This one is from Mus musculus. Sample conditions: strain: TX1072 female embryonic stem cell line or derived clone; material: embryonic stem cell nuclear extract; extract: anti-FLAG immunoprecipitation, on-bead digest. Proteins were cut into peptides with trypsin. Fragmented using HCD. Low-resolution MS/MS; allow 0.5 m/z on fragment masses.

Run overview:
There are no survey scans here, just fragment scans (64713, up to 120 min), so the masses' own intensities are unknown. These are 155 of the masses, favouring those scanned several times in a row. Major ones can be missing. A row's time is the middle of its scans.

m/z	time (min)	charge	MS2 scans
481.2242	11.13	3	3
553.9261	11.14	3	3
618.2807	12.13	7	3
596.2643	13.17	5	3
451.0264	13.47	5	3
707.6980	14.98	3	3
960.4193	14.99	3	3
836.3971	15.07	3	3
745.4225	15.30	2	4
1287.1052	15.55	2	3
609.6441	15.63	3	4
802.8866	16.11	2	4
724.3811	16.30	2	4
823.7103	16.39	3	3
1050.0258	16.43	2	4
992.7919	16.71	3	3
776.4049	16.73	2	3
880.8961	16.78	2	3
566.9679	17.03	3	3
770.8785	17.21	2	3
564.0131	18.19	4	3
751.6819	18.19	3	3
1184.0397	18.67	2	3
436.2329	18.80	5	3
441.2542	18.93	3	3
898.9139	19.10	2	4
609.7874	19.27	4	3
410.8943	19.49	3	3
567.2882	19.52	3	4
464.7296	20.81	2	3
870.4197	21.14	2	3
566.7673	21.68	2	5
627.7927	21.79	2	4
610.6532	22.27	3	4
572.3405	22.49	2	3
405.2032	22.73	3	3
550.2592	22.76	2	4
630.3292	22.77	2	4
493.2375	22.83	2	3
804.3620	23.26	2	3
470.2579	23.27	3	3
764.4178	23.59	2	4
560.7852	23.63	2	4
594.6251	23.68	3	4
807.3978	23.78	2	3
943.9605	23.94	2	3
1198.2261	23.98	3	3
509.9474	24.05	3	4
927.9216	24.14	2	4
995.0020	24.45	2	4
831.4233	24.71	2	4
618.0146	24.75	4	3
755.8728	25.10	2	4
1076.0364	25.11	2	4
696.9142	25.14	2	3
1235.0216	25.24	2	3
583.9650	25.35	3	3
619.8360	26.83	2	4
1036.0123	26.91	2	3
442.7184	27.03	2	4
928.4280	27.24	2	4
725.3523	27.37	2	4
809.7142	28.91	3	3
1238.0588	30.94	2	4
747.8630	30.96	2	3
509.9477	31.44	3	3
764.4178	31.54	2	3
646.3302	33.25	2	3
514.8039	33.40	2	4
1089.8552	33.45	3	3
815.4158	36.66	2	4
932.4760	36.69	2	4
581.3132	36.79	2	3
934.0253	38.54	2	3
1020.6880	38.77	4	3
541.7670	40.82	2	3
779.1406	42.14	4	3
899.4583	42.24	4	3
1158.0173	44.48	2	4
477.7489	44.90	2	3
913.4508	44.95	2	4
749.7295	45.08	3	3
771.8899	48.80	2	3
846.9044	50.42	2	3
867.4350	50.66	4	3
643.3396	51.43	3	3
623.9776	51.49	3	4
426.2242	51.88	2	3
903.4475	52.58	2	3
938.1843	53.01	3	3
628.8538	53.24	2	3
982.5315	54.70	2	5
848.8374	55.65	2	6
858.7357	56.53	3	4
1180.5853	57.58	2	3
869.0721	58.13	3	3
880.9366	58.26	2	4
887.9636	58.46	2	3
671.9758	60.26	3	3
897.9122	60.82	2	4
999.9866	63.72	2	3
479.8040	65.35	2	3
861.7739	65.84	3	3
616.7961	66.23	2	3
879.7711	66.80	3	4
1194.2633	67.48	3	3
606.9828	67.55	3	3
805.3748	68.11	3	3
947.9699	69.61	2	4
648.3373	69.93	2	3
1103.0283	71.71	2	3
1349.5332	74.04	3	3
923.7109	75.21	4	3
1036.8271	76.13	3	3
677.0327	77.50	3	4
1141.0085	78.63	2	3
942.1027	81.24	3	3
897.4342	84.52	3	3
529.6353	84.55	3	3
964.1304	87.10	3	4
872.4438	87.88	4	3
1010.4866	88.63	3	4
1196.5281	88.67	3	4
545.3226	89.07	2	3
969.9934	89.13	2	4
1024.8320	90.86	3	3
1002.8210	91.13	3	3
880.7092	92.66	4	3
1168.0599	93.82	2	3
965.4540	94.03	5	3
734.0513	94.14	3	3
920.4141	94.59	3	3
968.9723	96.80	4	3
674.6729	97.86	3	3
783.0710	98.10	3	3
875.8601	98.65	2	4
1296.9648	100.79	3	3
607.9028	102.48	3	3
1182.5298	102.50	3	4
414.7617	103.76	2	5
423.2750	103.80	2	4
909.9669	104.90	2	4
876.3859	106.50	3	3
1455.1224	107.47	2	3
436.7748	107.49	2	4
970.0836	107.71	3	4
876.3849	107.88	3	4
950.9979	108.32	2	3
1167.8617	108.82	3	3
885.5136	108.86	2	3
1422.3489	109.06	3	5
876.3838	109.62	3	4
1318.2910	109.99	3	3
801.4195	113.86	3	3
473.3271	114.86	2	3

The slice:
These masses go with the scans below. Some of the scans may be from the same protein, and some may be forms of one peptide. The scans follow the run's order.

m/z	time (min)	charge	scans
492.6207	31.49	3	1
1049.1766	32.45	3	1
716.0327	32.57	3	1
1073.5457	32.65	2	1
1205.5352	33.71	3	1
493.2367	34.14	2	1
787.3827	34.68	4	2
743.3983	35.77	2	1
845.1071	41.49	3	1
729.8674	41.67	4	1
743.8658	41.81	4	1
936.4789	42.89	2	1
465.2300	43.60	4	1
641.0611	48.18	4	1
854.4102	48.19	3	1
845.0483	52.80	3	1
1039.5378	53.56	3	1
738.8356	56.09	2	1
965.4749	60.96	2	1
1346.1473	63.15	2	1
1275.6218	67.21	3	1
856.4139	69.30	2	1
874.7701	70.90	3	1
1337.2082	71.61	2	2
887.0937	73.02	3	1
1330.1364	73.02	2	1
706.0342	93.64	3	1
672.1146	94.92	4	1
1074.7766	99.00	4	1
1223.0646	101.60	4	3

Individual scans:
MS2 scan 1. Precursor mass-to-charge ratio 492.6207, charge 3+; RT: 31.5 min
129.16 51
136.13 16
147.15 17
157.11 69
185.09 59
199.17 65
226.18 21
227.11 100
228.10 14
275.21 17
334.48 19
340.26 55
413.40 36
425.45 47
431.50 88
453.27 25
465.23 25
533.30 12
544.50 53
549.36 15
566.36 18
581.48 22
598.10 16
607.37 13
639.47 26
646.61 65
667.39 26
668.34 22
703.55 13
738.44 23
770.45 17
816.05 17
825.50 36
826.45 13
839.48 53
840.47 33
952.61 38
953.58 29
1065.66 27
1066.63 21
Peptide: LAPEIITATQYKK, 0.99
Source protein: Inactive tyrosine-protein kinase PEAK1 (Peak1, Q69Z38)
What each peak is: 147.15 = y1, 275.21 = y2, 566.36 = y4, 667.39 = y5, 334.48 = y5++, 839.48 = y7, 952.61 = y8, 1065.66 = y9, 533.30 = y9++, 598.10 = y10++, 646.61 = y11++, 431.50 = y11+++, 185.09 = b2, 129.16 = y1-H2O, 549.36 = y4-NH3, 157.11 = a2, 738.44 = y6 or b7, 136.13 = immonium Y, 840.47 = y7 M+1, 953.58 = y8 M+1, 1066.63 = y9 M+1

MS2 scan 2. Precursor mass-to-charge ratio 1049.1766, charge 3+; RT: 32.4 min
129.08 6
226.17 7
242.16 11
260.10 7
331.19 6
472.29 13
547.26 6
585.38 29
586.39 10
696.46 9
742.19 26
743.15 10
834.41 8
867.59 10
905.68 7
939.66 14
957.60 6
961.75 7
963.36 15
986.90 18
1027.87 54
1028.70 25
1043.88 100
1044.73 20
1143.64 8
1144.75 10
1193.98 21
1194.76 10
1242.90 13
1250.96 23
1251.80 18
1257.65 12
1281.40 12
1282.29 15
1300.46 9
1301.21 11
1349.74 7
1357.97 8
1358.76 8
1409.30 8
Peptide: STAATDVNGFKPSGSENPKNNGNSADLPLSR, 0.90
Source protein: OTU domain-containing protein 4 (Otud4, B2RRE7)
What each peak is: 472.29 = y4, 585.38 = y5, 1143.64 = y11, 1257.65 = y12, 1027.87 = y20++, 1193.98 = y23++, 1250.96 = y24++, 834.41 = y24+++, 1300.46 = y25++, 1357.97 = y26++, 905.68 = y26+++, 986.90 = y29+++, 260.10 = b3, 331.19 = b4, 547.26 = b6, 1144.75 = b23++, 1281.40 = b26++, 242.16 = b3-H2O, 742.19 = y14++ or b8-H2O, 586.39 = y5 M+1

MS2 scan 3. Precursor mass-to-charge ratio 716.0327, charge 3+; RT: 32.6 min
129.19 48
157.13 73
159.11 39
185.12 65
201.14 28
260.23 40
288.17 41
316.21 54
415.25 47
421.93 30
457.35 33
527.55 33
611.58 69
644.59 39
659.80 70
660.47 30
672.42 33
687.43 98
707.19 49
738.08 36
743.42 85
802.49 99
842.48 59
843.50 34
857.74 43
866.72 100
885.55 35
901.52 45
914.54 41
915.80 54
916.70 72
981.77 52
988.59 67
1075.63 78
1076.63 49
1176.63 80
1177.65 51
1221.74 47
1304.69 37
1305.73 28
Peptide: SPMVEQAVQTSSVDNLNAKK, 0.99
Source protein: Protein LSM14 homolog B (Lsm14b, Q8CGC4)
What each peak is: 687.43 = y6, 802.49 = y7, 901.52 = y8, 988.59 = y9, 1075.63 = y10, 1176.63 = y11, 1304.69 = y12, 738.08 = y14++, 866.72 = y16++, 981.77 = y18++, 185.12 = b2, 316.21 = b3, 415.25 = b4, 672.42 = b6, 743.42 = b7, 842.48 = b8, 421.93 = b8++, 129.19 = y1-H2O, 527.55 = b10-H2O++, 157.13 = a2, 288.17 = a3, 843.50 = b8 M+1, 1076.63 = y10 M+1, 1177.65 = y11 M+1, 1305.73 = y12 M+1

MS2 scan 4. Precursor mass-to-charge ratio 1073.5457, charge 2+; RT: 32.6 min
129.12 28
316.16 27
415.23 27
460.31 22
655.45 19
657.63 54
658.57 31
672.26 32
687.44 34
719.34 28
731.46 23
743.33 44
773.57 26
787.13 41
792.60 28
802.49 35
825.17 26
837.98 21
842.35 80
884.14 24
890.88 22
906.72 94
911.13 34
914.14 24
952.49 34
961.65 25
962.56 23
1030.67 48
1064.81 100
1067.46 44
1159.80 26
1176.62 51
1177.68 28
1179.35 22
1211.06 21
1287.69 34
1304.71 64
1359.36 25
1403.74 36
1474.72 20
The same neutral mass as scan 3, in a different charge state and at about the same time. Recurring here: scan 3's b4, b6, b7, b8, y6, y7, y11 and y12.
Peptide: SPMVEQAVQTSSVDNLNAKK, 0.90
Source protein: Protein LSM14 homolog B (Lsm14b, Q8CGC4)
What each peak is: 460.31 = y4, 687.44 = y6, 802.49 = y7, 1176.62 = y11, 1304.71 = y12, 1403.74 = y13, 1474.72 = y14, 316.16 = b3, 415.23 = b4, 672.26 = b6, 743.33 = b7, 842.35 = b8, 129.12 = y1-H2O, 1287.69 = y12-NH3, 952.49 = b9-H2O, 1064.81 = parent-H2O++, 1177.68 = y11 M+1

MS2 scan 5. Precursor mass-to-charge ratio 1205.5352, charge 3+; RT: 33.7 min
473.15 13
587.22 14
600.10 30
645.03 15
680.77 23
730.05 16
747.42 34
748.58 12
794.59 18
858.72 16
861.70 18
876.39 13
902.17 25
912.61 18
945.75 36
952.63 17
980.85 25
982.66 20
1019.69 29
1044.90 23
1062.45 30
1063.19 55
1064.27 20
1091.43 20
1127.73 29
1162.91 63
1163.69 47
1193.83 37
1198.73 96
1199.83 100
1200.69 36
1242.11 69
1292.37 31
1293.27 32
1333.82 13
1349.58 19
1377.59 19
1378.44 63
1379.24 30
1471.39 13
Peptide: AADSQNSGEGNTSAAESSFSQEVAREQQ[Deamidated]PTSASER, 0.75 or AADSQNSGEGNTSAAESSFSQEVAREQ[Deamidated]QPTSASER, 0.10 or AADSQNSGEGNTSAAESSFSQ[Deamidated]EVAREQQPTSASER, 0.05
The doubt is over which residue is modified.
Source protein: Nucleoprotein TPR (Tpr, F6ZDS4)
What each peak is (first sequence): 747.42 = y7, 876.39 = y8, 1019.69 = y18++, 1063.19 = y19++, 1127.73 = y20++, 1162.91 = y21++, 1198.73 = y22++, 1292.37 = y24++, 1349.58 = y25++, 1378.44 = y26++, 1471.39 = y28++, 473.15 = b5, 587.22 = b6, 1199.83 = parent-H2O+++, 748.58 = y7 M+1

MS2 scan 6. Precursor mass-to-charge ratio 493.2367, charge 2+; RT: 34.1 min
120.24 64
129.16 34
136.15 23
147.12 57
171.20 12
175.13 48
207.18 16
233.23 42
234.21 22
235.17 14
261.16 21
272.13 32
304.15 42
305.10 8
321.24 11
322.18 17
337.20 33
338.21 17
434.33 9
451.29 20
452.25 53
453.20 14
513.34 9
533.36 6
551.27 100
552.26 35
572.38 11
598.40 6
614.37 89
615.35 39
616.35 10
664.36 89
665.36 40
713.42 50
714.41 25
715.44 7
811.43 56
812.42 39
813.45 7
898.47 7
Peptide: SSFLVDCSK, 0.99
Source protein: Filamin-B (Flnb, Q80X90)
What each peak is: 234.21 = y2, 337.20 = y3, 452.25 = y4, 551.27 = y5, 664.36 = y6, 811.43 = y7, 898.47 = y8, 175.13 = b2, 322.18 = b3, 129.16 = y1-H2O, 533.36 = y5-H2O, 304.15 = b3-H2O, 147.12 = y1 or a2, 120.24 = immonium F, 453.20 = y4 M+1, 552.26 = y5 M+1, 665.36 = y6 M+1

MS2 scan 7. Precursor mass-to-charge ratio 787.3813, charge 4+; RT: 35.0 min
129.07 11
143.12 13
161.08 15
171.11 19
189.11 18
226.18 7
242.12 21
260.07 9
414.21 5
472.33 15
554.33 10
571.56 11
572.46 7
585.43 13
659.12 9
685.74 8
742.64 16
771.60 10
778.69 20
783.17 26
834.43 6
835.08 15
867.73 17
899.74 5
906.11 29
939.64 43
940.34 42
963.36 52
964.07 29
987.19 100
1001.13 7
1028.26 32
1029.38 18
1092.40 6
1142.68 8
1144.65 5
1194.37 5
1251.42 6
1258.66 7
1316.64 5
Relative to scan 2, the neutral mass is about 0.99 Da heavier. The peaks in common include that scan's y4, y5, y20++, y23++, y24++, y24+++, y26+++ and y29+++.
Peptide: STAATDVNGFKPSGSENPKNN[Deamidated]GNSADLPLSR, 0.85 or STAATDVNGFKPSGSENPKN[Deamidated]NGNSADLPLSR, 0.05
The doubt is over which residue is modified.
Source protein: OTU domain-containing protein 4 (Otud4, B2RRE7)
What each peak is (first sequence): 472.33 = y4, 585.43 = y5, 771.60 = y7, 1144.65 = y11, 742.64 = y14++, 1028.26 = y20++, 685.74 = y20+++, 1194.37 = y23++, 1251.42 = y24++, 834.43 = y24+++, 867.73 = y25+++, 906.11 = y26+++, 939.64 = y27+++, 963.36 = y28+++, 987.19 = y29+++, 189.11 = b2, 260.07 = b3, 171.11 = b2-H2O, 242.12 = b3-H2O, 414.21 = b5-H2O, 1316.64 = b14-NH3, 161.08 = a2, 783.17 = parent-H2O++++

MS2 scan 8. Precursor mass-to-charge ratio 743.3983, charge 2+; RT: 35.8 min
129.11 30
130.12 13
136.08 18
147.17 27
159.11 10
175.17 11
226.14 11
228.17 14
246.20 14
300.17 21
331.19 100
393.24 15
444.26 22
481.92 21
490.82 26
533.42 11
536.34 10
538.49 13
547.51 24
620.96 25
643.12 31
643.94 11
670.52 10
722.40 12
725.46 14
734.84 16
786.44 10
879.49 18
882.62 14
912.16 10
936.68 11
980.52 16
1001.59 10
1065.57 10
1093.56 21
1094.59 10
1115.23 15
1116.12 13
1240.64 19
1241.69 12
Peptide: HRLEPMDTIFVK, 0.99
Source protein: Rho GTPase-activating protein 23 (Arhgap23, Q69ZH9)
What each peak is: 147.17 = y1, 246.20 = y2, 393.24 = y3, 722.40 = y6, 536.34 = b4, 879.49 = b7, 980.52 = b8, 490.82 = b8++, 1093.56 = b9, 547.51 = b9++, 1240.64 = b10, 620.96 = b10++, 670.52 = b11++, 129.11 = y1-H2O, 228.17 = y2-H2O, 1065.57 = a9, 1094.59 = b9 M+1, 1241.69 = b10 M+1

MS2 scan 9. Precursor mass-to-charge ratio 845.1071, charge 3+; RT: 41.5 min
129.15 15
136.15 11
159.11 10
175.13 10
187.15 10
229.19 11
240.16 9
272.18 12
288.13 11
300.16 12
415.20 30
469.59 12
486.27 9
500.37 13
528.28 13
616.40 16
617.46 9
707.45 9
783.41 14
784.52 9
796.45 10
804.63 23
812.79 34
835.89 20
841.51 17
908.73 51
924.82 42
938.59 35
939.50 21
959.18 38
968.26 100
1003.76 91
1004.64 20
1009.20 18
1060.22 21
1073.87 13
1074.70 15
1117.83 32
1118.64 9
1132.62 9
Peptide: ADIDLASGSSAVEGKGHPPTQILNR, 0.90
Source protein: OTU domain-containing protein 4 (Otud4, B2RRE7)
What each peak is: 175.13 = y1, 841.51 = y7, 938.59 = y8, 1132.62 = y10, 924.82 = y18++, 968.26 = y19++, 1003.76 = y20++, 1060.22 = y21++, 707.45 = y21+++, 1117.83 = y22++, 783.41 = y23+++, 187.15 = b2, 300.16 = b3, 415.20 = b4, 528.28 = b5, 959.18 = y19-H2O++, 159.11 = a2, 500.37 = a5, 272.18 = a3 or y2-NH3, 939.50 = y8 M+1

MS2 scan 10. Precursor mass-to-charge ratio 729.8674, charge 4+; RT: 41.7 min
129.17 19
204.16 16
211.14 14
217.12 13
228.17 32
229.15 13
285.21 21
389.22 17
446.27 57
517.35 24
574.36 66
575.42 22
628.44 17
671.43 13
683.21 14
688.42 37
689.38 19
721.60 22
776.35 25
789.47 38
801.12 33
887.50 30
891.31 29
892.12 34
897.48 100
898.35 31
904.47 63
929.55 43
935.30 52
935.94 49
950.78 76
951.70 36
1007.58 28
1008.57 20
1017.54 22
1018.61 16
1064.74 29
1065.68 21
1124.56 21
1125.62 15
Peptide: INGLENRVEVGKDQEFAIDTNGAGGQGK, 0.99
Source protein: Filamin-B (Flnb, Q80X90)
What each peak is: 204.16 = y2, 389.22 = y4, 446.27 = y5, 517.35 = y6, 574.36 = y7, 688.42 = y8, 789.47 = y9, 904.47 = y10, 1017.54 = y11, 683.21 = y14++, 935.30 = y27+++, 228.17 = b2, 285.21 = b3, 1124.56 = b10, 950.78 = b17++, 1064.74 = b19++, 801.12 = b22+++, 129.17 = y1-H2O, 887.50 = y10-NH3, 211.14 = b2-NH3, 575.42 = y7 M+1, 689.38 = y8 M+1, 1018.61 = y11 M+1, 1125.62 = b10 M+1

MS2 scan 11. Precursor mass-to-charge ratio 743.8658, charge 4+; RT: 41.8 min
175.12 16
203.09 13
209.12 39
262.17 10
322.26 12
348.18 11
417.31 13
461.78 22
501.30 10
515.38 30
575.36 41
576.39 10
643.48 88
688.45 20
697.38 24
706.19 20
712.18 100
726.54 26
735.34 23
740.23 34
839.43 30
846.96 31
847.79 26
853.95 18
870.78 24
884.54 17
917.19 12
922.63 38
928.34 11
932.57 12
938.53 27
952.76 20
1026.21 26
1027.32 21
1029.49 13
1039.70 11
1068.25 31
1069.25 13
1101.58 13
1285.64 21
Peptide: AHLDNSSLGMSQPRPSPGAFPHLPSESR, 0.99
Source protein: Rho GTPase-activating protein 23 (Arhgap23, Q69ZH9)
What each peak is: 175.12 = y1, 262.17 = y2, 575.36 = y5, 688.45 = y6, 922.63 = y8, 461.78 = y8++, 740.23 = y14++, 1039.70 = y19++, 1068.25 = y20++, 884.54 = y25+++, 209.12 = b2, 322.26 = b3, 917.19 = b18++, 952.76 = b19++, 1026.21 = b20++, 697.38 = a7, 576.39 = y5 M+1

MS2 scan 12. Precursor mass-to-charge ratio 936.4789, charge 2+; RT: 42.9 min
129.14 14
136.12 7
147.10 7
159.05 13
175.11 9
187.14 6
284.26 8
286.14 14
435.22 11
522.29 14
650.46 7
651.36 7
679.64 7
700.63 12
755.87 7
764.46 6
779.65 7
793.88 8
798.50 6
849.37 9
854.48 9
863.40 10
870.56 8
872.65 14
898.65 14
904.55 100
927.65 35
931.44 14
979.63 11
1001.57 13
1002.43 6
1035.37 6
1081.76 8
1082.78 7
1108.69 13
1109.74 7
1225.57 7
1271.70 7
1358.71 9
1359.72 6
Peptide: GLDVESYESLERPLHK, 0.99
Source protein: Inactive tyrosine-protein kinase PEAK1 (Peak1, Q69Z38)
What each peak is: 147.10 = y1, 284.26 = y2, 650.46 = y5, 779.65 = y6, 979.63 = y8, 1108.69 = y9, 1271.70 = y10, 1358.71 = y11, 793.88 = y13++, 286.14 = b3, 764.46 = b7, 863.40 = b15++, 129.14 = y1-H2O, 854.48 = b15-H2O++, 927.65 = parent-H2O++, 136.12 = immonium Y, 1109.74 = y9 M+1, 1359.72 = y11 M+1

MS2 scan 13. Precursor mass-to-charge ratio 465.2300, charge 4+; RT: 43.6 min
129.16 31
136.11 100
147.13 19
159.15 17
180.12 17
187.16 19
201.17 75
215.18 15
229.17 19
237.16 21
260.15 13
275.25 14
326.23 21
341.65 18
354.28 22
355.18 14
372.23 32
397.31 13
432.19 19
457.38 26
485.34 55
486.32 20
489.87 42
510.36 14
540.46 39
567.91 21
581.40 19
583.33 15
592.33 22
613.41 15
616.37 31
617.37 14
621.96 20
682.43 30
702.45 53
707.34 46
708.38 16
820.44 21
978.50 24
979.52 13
Peptide: KGADIMYTGTLDCWRK, 0.99
Source protein: ADP/ATP translocase 1 (Slc25a4, P48962)
What each peak is: 147.13 = y1, 592.33 = y4, 707.34 = y5, 820.44 = y6, 978.50 = y8, 489.87 = y8++, 540.46 = y9++, 621.96 = y10++, 372.23 = b4, 485.34 = b5, 616.37 = b6, 229.17 = a3, 129.16 = y1-H2O or b3++, 354.28 = y5++ or b4-H2O, 432.19 = b8-NH3++ or b8-H2O++, 136.11 = immonium Y, 159.15 = immonium W, 486.32 = b5 M+1, 617.37 = b6 M+1, 708.38 = y5 M+1, 979.52 = y8 M+1

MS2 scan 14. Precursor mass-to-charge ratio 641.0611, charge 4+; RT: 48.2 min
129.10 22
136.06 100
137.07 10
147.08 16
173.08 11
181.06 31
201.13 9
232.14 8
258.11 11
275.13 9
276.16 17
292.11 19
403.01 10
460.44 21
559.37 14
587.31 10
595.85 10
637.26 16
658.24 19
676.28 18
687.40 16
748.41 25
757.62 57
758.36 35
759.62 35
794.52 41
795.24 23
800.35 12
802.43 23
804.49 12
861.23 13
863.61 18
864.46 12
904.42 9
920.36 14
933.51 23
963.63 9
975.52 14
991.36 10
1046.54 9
Peptide: YQDDNSLAHPNLFIEKAEAEEK, 0.99
Source protein: Serine/Arginine-related protein 53 (Rsrc1, Q9DBU6)
What each peak is: 147.08 = y1, 276.16 = y2, 676.28 = y6, 804.49 = y7, 933.51 = y8, 1046.54 = y9, 759.62 = y13++, 863.61 = y15++, 920.36 = y16++, 963.63 = y17++, 757.62 = y20+++, 292.11 = b2, 758.36 = b13++, 129.10 = y1-H2O, 258.11 = y2-H2O, 587.31 = y5-H2O, 658.24 = y6-H2O, 275.13 = b2-NH3, 136.06 = immonium Y

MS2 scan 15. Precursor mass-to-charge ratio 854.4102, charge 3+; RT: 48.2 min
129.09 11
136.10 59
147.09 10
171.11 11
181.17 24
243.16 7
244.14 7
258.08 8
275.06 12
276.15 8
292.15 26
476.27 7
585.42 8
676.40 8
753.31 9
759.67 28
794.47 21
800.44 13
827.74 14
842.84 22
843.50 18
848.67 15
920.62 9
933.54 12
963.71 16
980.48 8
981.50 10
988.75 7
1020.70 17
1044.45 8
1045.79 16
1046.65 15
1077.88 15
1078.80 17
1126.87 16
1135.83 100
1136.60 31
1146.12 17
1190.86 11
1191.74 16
Same neutral mass as scan 14, at another charge and at about the same time. Recurring here: scan 14's b2, y1, y6, y8, y13++ and y17++.
Peptide: YQDDNSLAHPNLFIEKAEAEEK, 0.99
Source protein: Serine/Arginine-related protein 53 (Rsrc1, Q9DBU6)
What each peak is: 147.09 = y1, 476.27 = y4, 676.40 = y6, 933.54 = y8, 759.67 = y13++, 963.71 = y17++, 1020.70 = y18++, 1135.83 = y20++, 292.15 = b2, 1044.45 = b9, 129.09 = y1-H2O, 258.08 = y2-H2O, 1190.86 = y21-H2O++, 275.06 = b2-NH3, 848.67 = parent-H2O+++, 136.10 = immonium Y

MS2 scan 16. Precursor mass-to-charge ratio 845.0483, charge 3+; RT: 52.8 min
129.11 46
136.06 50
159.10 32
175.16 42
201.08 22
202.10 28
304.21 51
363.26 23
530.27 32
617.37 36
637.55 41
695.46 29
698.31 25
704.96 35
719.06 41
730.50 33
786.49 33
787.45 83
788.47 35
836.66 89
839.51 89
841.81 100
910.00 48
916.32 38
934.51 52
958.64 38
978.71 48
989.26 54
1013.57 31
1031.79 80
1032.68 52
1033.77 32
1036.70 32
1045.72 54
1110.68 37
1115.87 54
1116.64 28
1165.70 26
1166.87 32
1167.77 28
Peptide: AEDFDHVSRESYYFGLSPEER, 0.99
Source protein: OTU domain-containing protein 4 (Otud4, B2RRE7)
What each peak is: 175.16 = y1, 304.21 = y2, 530.27 = y4, 617.37 = y5, 730.50 = y6, 787.45 = y7, 934.51 = y8, 910.00 = y15++, 978.71 = y16++, 201.08 = b2, 637.55 = b11++, 719.06 = b12++, 1115.87 = b19++, 698.31 = b6-NH3, 695.46 = b18-NH3+++ or b18-H2O+++, 136.06 = immonium Y, 788.47 = y7 M+1

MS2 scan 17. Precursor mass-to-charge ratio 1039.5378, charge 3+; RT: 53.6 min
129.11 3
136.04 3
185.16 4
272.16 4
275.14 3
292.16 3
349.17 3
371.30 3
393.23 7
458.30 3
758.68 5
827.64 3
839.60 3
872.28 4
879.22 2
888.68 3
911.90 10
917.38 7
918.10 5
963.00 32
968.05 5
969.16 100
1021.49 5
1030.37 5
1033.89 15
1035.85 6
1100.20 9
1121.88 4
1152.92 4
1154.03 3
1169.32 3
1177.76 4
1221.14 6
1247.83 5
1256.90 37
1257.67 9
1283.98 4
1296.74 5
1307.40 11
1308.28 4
Peptide: LVPGHTPSEPQLRPEGQLSEADLNYLQK, 0.60
Source protein: Hyaluronidase-2 (Hyal2, O35632), if the peptide is right
What each peak is: 275.14 = y2, 1100.20 = y19++, 1256.90 = y22++, 1307.40 = y23++, 1283.98 = b24++, 129.11 = y1-H2O, 371.30 = y3-NH3, 1247.83 = y22-H2O++, 963.00 = y26-H2O+++, 292.16 = b3-H2O, 349.17 = b4-H2O, 839.60 = b16-H2O++, 185.16 = a2, 969.16 = b18++ or y26+++, 1033.89 = parent-H2O+++, 136.04 = immonium Y

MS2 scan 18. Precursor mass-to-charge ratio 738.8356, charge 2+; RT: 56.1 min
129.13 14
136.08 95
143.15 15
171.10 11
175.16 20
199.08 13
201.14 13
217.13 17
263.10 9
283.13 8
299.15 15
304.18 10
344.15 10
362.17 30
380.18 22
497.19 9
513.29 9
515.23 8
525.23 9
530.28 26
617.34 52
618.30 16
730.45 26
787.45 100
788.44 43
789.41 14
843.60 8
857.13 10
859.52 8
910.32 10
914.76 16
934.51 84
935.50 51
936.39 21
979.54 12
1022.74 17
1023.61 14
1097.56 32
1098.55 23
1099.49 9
Relative to scan 16, this peptide measures about 1056.47 Da lighter. Shared peaks include that scan's y1, y2, y4, y5, y6, y7 and y8.
Peptide: ESYYFGLSPEER, 0.99
Source protein: OTU domain-containing protein 4 (Otud4, B2RRE7)
What each peak is: 175.16 = y1, 304.18 = y2, 530.28 = y4, 617.34 = y5, 730.45 = y6, 787.45 = y7, 934.51 = y8, 1097.56 = y9, 217.13 = b2, 380.18 = b3, 513.29 = y4-NH3, 199.08 = b2-H2O, 362.17 = b3-H2O, 525.23 = b4-H2O, 843.60 = b7-NH3, 515.23 = a4, 136.08 = immonium Y, 618.30 = y5 M+1, 788.44 = y7 M+1, 935.50 = y8 M+1, 1098.55 = y9 M+1

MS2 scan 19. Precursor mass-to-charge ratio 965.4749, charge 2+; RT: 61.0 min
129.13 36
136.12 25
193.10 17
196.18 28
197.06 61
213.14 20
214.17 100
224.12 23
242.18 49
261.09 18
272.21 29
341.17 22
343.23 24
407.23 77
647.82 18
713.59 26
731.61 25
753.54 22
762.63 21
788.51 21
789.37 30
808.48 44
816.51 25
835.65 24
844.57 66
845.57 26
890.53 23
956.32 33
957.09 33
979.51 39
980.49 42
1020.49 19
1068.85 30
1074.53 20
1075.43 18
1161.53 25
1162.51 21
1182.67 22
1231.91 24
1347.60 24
Peptide: KGEPGPPDCDGPLFLPYK, 0.60
Source protein: Ribosome-binding protein 1 (Rrbp1, Q99PL5), if the peptide is right
What each peak is: 407.23 = y3, 731.61 = y13++, 808.48 = y15++, 129.13 = y1-H2O, 1347.60 = y12-NH3, 762.63 = b15++ or y6-H2O, 956.32 = parent-H2O++, 136.12 = immonium Y

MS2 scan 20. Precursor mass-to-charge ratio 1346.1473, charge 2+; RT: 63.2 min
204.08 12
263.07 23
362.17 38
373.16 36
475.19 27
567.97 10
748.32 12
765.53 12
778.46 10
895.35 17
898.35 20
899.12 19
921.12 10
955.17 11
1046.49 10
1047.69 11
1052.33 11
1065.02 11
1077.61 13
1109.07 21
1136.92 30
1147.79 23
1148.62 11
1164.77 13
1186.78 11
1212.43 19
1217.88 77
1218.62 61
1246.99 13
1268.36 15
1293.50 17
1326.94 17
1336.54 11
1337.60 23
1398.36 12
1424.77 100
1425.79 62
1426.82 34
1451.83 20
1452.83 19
Peptide: DFVIYQEPNVSPSHVTENNFPEK picked at isotope +1, 0.85
Source protein: OTU domain-containing protein 4 (Otud4, B2RRE7)
What each peak is: 373.16 = y3, 1077.61 = y9, 263.07 = b2, 362.17 = b3, 475.19 = b4, 895.35 = b7, 748.32 = y6 or b6-H2O, 898.35 = y16++ or b16-H2O++, 1336.54 = parent-H2O++, 1337.60 = parent-NH3++

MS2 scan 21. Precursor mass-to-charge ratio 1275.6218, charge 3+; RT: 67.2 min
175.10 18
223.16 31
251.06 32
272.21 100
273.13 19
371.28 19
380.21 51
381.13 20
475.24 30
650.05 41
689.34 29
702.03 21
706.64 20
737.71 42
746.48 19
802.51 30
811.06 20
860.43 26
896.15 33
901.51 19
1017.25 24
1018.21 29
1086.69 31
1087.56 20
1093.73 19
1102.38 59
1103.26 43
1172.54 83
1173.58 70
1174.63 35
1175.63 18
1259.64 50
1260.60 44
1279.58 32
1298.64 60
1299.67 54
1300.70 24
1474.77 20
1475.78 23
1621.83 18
Peptide: LLYEIQNRDEQAFPALSSSSVSQSPSQNSNACVPR picked at isotope +2, 0.85
Source protein: OTU domain-containing protein 4 (Otud4, B2RRE7)
What each peak is: 175.10 = y1, 272.21 = y2, 371.28 = y3, 746.48 = y7, 860.43 = y8, 1172.54 = y11, 1259.64 = y12, 1474.77 = y14, 1018.21 = y20++, 702.03 = b11++, 811.06 = b13++, 737.71 = b12++ or y14++, 1102.38 = y22++ or y31+++, 1173.58 = y11 M+1, 1260.60 = y12 M+1

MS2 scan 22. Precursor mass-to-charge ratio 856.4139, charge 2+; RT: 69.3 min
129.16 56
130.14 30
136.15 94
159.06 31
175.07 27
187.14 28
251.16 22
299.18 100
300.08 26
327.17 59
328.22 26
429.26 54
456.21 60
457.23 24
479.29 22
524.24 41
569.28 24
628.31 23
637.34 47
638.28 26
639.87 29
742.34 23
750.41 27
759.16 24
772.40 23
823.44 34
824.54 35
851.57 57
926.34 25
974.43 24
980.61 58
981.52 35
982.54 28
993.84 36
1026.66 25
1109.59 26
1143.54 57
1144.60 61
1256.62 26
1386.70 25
Peptide: YYELYETIGTGGFAK, 0.99
Source protein: Maternal embryonic leucine zipper kinase (Melk, Q61846)
What each peak is: 479.29 = y5, 637.34 = y7, 750.41 = y8, 851.57 = y9, 980.61 = y10, 1143.54 = y11, 1256.62 = y12, 327.17 = b2, 456.21 = b3, 569.28 = b4, 129.16 = y1-H2O, 299.18 = a2, 457.23 = b3 M+1, 981.52 = y10 M+1

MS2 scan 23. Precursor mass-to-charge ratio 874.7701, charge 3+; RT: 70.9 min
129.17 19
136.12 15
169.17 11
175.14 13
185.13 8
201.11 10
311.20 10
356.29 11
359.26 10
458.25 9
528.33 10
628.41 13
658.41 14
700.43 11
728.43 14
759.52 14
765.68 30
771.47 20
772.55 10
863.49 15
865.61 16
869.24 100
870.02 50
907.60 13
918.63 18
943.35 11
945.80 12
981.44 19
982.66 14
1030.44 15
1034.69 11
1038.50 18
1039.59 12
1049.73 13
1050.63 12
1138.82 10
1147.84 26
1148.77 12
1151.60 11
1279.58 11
Peptide: QSLPVHFNIQQDCGHFLAEVPSR, 0.99
Source protein: Inactive tyrosine-protein kinase PEAK1 (Peak1, Q69Z38)
What each peak is: 175.14 = y1, 359.26 = y3, 458.25 = y4, 658.41 = y6, 771.47 = y7, 918.63 = y8, 528.33 = y9++, 907.60 = y16++, 981.44 = y17++, 1049.73 = y18++, 700.43 = y18+++, 1147.84 = y20++, 765.68 = y20+++, 1038.50 = y9-NH3, 1138.82 = y20-H2O++, 311.20 = b3-H2O, 869.24 = parent-H2O+++, 772.55 = y7 M+1, 1039.59 = y9-NH3 M+1

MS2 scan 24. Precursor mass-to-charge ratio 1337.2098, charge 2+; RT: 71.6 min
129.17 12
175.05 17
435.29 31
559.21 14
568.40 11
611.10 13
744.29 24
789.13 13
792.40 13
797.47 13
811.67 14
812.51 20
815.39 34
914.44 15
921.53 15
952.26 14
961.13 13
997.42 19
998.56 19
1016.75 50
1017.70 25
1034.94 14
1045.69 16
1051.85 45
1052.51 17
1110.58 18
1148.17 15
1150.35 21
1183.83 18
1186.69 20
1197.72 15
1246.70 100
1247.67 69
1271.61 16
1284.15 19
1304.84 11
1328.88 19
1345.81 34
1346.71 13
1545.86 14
Peptide: ASTDIAGQAVTISLVPVEEQTKPYR, 0.99
Source protein: Inactive tyrosine-protein kinase PEAK1 (Peak1, Q69Z38)
What each peak is: 175.05 = y1, 435.29 = y3, 792.40 = y6, 921.53 = y7, 1246.70 = y10, 1345.81 = y11, 1545.86 = y13, 1150.35 = y21++, 559.21 = b6, 744.29 = b8, 815.39 = b9, 914.44 = b10, 797.47 = b9-H2O, 997.42 = b11-H2O, 1110.58 = b12-H2O, 1197.72 = b13-H2O, 1247.67 = y10 M+1, 1346.71 = y11 M+1

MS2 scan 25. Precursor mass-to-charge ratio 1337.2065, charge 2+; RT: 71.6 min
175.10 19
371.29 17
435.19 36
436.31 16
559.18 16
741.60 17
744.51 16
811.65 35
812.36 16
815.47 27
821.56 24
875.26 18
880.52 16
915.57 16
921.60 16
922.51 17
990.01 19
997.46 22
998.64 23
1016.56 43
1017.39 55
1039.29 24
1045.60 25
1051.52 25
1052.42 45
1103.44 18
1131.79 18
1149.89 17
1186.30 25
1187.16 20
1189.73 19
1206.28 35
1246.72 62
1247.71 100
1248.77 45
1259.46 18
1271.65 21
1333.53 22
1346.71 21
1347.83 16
Same precursor as scan 24 and at about the same time. Shared peaks include scan 24's b6, b8, b9, y1, y3, y7 and y10.
Peptide: ASTDIAGQAVTISLVPVEEQTKPYR, 0.90
Source protein: Inactive tyrosine-protein kinase PEAK1 (Peak1, Q69Z38)
What each peak is: 175.10 = y1, 435.19 = y3, 921.60 = y7, 1246.72 = y10, 880.52 = y15++, 559.18 = b6, 744.51 = b8, 815.47 = b9, 997.46 = b11-H2O, 998.64 = b11-NH3

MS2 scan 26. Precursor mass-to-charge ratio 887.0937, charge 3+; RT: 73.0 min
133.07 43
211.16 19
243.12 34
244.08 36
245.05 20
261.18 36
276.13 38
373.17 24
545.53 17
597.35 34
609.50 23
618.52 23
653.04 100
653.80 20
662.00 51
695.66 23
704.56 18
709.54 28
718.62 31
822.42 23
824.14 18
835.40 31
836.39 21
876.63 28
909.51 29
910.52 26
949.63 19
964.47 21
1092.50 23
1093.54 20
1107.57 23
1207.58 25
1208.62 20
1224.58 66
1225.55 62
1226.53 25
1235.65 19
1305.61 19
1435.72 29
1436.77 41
Peptide: FQLAHPQSPTQSLPLSTSSFDEQN, 0.90
Source protein: Proline-rich protein 11 (Prr11, Q8BHE0)
What each peak is: 133.07 = y1, 261.18 = y2, 1224.58 = y11, 276.13 = b2, 597.35 = b5, 822.42 = b7, 909.51 = b8, 1107.57 = b10, 1235.65 = b11, 618.52 = b11++, 662.00 = b12++, 1435.72 = b13, 718.62 = b13++, 243.12 = y2-H2O, 244.08 = y2-NH3, 373.17 = y3-NH3, 609.50 = b11-H2O++, 1305.61 = b12-NH3, 653.04 = b12-H2O++, 709.54 = b13-H2O++, 1207.58 = y11-NH3 or a11, 1225.55 = y11 M+1

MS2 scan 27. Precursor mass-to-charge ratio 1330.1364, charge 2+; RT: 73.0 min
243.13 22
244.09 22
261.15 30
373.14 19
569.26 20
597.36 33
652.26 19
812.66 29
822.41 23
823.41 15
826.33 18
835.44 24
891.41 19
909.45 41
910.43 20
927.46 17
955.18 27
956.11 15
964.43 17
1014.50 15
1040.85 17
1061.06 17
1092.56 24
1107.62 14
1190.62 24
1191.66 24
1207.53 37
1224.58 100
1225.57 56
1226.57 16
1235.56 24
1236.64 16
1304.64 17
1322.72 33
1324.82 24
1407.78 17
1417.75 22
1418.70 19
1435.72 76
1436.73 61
Same neutral mass as scan 26, in a different charge state and at about the same time. Shared peaks include scan 26's b5, b7, b8, b10, b11, b13, y2 and y11.
Peptide: FQLAHPQSPTQSLPLSTSSFDEQN, 0.99
Source protein: Proline-rich protein 11 (Prr11, Q8BHE0)
What each peak is: 261.15 = y2, 652.26 = y5, 826.33 = y7, 927.46 = y8, 1014.50 = y9, 1224.58 = y11, 597.36 = b5, 822.41 = b7, 909.45 = b8, 1107.62 = b10, 1235.56 = b11, 1322.72 = b12, 1435.72 = b13, 243.13 = y2-H2O, 244.09 = y2-NH3, 373.14 = y3-NH3, 891.41 = b8-H2O, 1304.64 = b12-H2O, 1417.75 = b13-H2O, 569.26 = a5, 1207.53 = y11-NH3 or a11, 823.41 = b7 M+1, 910.43 = b8 M+1, 1225.57 = y11 M+1, 1236.64 = b11 M+1, 1436.73 = b13 M+1

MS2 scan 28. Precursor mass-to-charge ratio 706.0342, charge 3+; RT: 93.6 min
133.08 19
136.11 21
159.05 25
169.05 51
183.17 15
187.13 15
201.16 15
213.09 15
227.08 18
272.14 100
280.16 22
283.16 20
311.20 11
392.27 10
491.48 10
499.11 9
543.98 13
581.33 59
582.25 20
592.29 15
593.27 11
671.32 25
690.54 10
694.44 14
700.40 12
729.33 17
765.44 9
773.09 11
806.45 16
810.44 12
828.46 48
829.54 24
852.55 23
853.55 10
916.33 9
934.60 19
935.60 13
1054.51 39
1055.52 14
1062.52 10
Peptide: APAWATMVPEPISALPPDPR, 0.99
Source protein: Rho GTPase-activating protein 23 (Arhgap23, Q69ZH9)
What each peak is: 272.14 = y2, 581.33 = y5, 694.44 = y6, 765.44 = y7, 852.55 = y8, 1062.52 = y10, 169.05 = b2, 729.33 = b7, 828.46 = b8, 1054.51 = b10, 810.44 = y15++ or b8-H2O, 700.40 = parent-H2O+++, 159.05 = immonium W, 582.25 = y5 M+1, 829.54 = b8 M+1, 853.55 = y8 M+1, 1055.52 = b10 M+1

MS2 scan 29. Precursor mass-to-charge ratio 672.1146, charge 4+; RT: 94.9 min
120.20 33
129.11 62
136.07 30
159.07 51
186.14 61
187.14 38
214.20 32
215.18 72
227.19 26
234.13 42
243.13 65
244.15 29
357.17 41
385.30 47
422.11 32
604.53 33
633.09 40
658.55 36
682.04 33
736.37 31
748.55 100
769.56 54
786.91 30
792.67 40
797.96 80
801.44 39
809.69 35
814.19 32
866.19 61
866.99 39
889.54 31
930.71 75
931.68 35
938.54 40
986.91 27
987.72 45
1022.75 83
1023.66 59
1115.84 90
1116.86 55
Peptide: LENVSVALEFLDHESIKLVSIDSK, 0.90
Source protein: Filamin-B (Flnb, Q80X90)
What each peak is: 234.13 = y2, 889.54 = y8, 736.37 = y13++, 792.67 = y14++, 866.19 = y15++, 930.71 = y16++, 986.91 = y17++, 658.55 = y17+++, 1022.75 = y18++, 1115.84 = y20++, 243.13 = b2, 357.17 = b3, 129.11 = y1-H2O, 215.18 = a2, 120.20 = immonium F

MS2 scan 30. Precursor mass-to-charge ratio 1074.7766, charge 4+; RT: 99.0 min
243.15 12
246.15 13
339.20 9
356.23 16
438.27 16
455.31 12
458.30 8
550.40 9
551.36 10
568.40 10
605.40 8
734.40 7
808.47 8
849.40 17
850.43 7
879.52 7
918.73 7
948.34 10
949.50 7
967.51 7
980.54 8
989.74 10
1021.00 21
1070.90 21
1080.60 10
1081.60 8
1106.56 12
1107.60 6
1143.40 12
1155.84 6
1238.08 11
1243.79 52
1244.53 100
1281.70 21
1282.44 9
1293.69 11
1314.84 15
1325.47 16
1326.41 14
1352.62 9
Peptide: QNIVLPPDDKGELDLPLENLDLSKECDSVSAVDEFPDAR, 0.90
Source protein: OTU domain-containing protein 4 (Otud4, B2RRE7)
What each peak is: 246.15 = y2, 458.30 = y4, 605.40 = y5, 734.40 = y6, 849.40 = y7, 948.34 = y8, 1106.56 = y10, 1155.84 = y21++, 1325.47 = y24++, 1243.79 = y34+++, 1281.70 = y35+++, 243.15 = b2, 356.23 = b3, 455.31 = b4, 568.40 = b5, 339.20 = b3-NH3, 438.27 = b4-NH3, 550.40 = b5-H2O, 551.36 = b5-NH3, 850.43 = y7 M+1, 949.50 = y8 M+1

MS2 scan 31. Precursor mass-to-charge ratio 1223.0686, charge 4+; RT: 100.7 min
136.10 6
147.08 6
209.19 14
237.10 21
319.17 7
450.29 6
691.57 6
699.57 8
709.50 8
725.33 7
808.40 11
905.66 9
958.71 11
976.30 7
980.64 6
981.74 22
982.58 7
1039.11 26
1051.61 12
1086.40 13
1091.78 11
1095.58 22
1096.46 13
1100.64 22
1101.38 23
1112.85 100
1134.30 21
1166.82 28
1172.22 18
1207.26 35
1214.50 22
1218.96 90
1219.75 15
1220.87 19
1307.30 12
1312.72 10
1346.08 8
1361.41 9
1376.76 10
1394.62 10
Peptide: no confident match

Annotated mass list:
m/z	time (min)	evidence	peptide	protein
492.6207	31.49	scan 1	LAPEIITATQYKK	Peak1
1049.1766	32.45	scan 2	STAATDVNGFKPSGSENPKNNGNSADLPLSR	Otud4
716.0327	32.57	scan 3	SPMVEQAVQTSSVDNLNAKK	Lsm14b
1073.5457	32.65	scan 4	SPMVEQAVQTSSVDNLNAKK	Lsm14b
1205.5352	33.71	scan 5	AADSQNSGEGNTSAAESSFSQEVAREQQ[Deamidated]PTSASER (site uncertain)	Tpr
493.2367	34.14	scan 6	SSFLVDCSK	Flnb
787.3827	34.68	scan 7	STAATDVNGFKPSGSENPKNN[Deamidated]GNSADLPLSR (site uncertain)	Otud4
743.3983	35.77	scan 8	HRLEPMDTIFVK	Arhgap23
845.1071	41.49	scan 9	ADIDLASGSSAVEGKGHPPTQILNR	Otud4
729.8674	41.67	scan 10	INGLENRVEVGKDQEFAIDTNGAGGQGK	Flnb
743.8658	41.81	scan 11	AHLDNSSLGMSQPRPSPGAFPHLPSESR	Arhgap23
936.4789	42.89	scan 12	GLDVESYESLERPLHK	Peak1
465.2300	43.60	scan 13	KGADIMYTGTLDCWRK	Slc25a4
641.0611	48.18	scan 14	YQDDNSLAHPNLFIEKAEAEEK	Rsrc1
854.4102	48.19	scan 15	YQDDNSLAHPNLFIEKAEAEEK	Rsrc1
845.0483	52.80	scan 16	AEDFDHVSRESYYFGLSPEER	Otud4
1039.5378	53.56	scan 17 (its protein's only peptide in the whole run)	LVPGHTPSEPQLRPEGQLSEADLNYLQK (uncertain)	Hyal2, if the peptide is right (rests on one peptide)
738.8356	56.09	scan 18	ESYYFGLSPEER	Otud4
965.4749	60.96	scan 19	KGEPGPPDCDGPLFLPYK (uncertain)	Rrbp1, if the peptide is right
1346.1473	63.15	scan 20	DFVIYQEPNVSPSHVTENNFPEK picked at isotope +1	Otud4
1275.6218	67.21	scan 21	LLYEIQNRDEQAFPALSSSSVSQSPSQNSNACVPR picked at isotope +2	Otud4
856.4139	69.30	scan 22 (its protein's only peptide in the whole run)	YYELYETIGTGGFAK	Melk (rests on one peptide)
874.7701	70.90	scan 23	QSLPVHFNIQQDCGHFLAEVPSR	Peak1
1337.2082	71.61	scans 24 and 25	ASTDIAGQAVTISLVPVEEQTKPYR	Peak1
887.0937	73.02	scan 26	FQLAHPQSPTQSLPLSTSSFDEQN	Prr11
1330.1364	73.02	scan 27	FQLAHPQSPTQSLPLSTSSFDEQN	Prr11
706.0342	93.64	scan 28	APAWATMVPEPISALPPDPR	Arhgap23
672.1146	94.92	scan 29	LENVSVALEFLDHESIKLVSIDSK	Flnb
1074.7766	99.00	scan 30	QNIVLPPDDKGELDLPLENLDLSKECDSVSAVDEFPDAR	Otud4
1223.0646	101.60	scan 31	no label	-

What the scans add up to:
- Scans 1, 12, 23, 24 and 25: 4 peptides of Inactive tyrosine-protein kinase PEAK1 (Peak1, Q69Z38). These scans cover residues 440-464, 1198-1213, 1368-1390 and 1566-1578 of its 1735 residues.
- Scans 2, 7, 9, 16, 18, 20, 21 and 30: 7 peptides of OTU domain-containing protein 4 (Otud4, B2RRE7). These scans cover residues 116-138, 213-243, 426-446, 457-491, 873-911 and 940-964 of its 1107 residues.
- Scans 6, 10 and 29: 3 peptides of Filamin-B (Flnb, Q80X90). These scans cover residues 77-100, 949-976 and 2531-2539 of its 2602 residues.
- Scans 8, 11 and 28: 3 peptides of Rho GTPase-activating protein 23 (Arhgap23, Q69ZH9). These scans cover residues 90-101, 201-220 and 238-265 of its 1483 residues.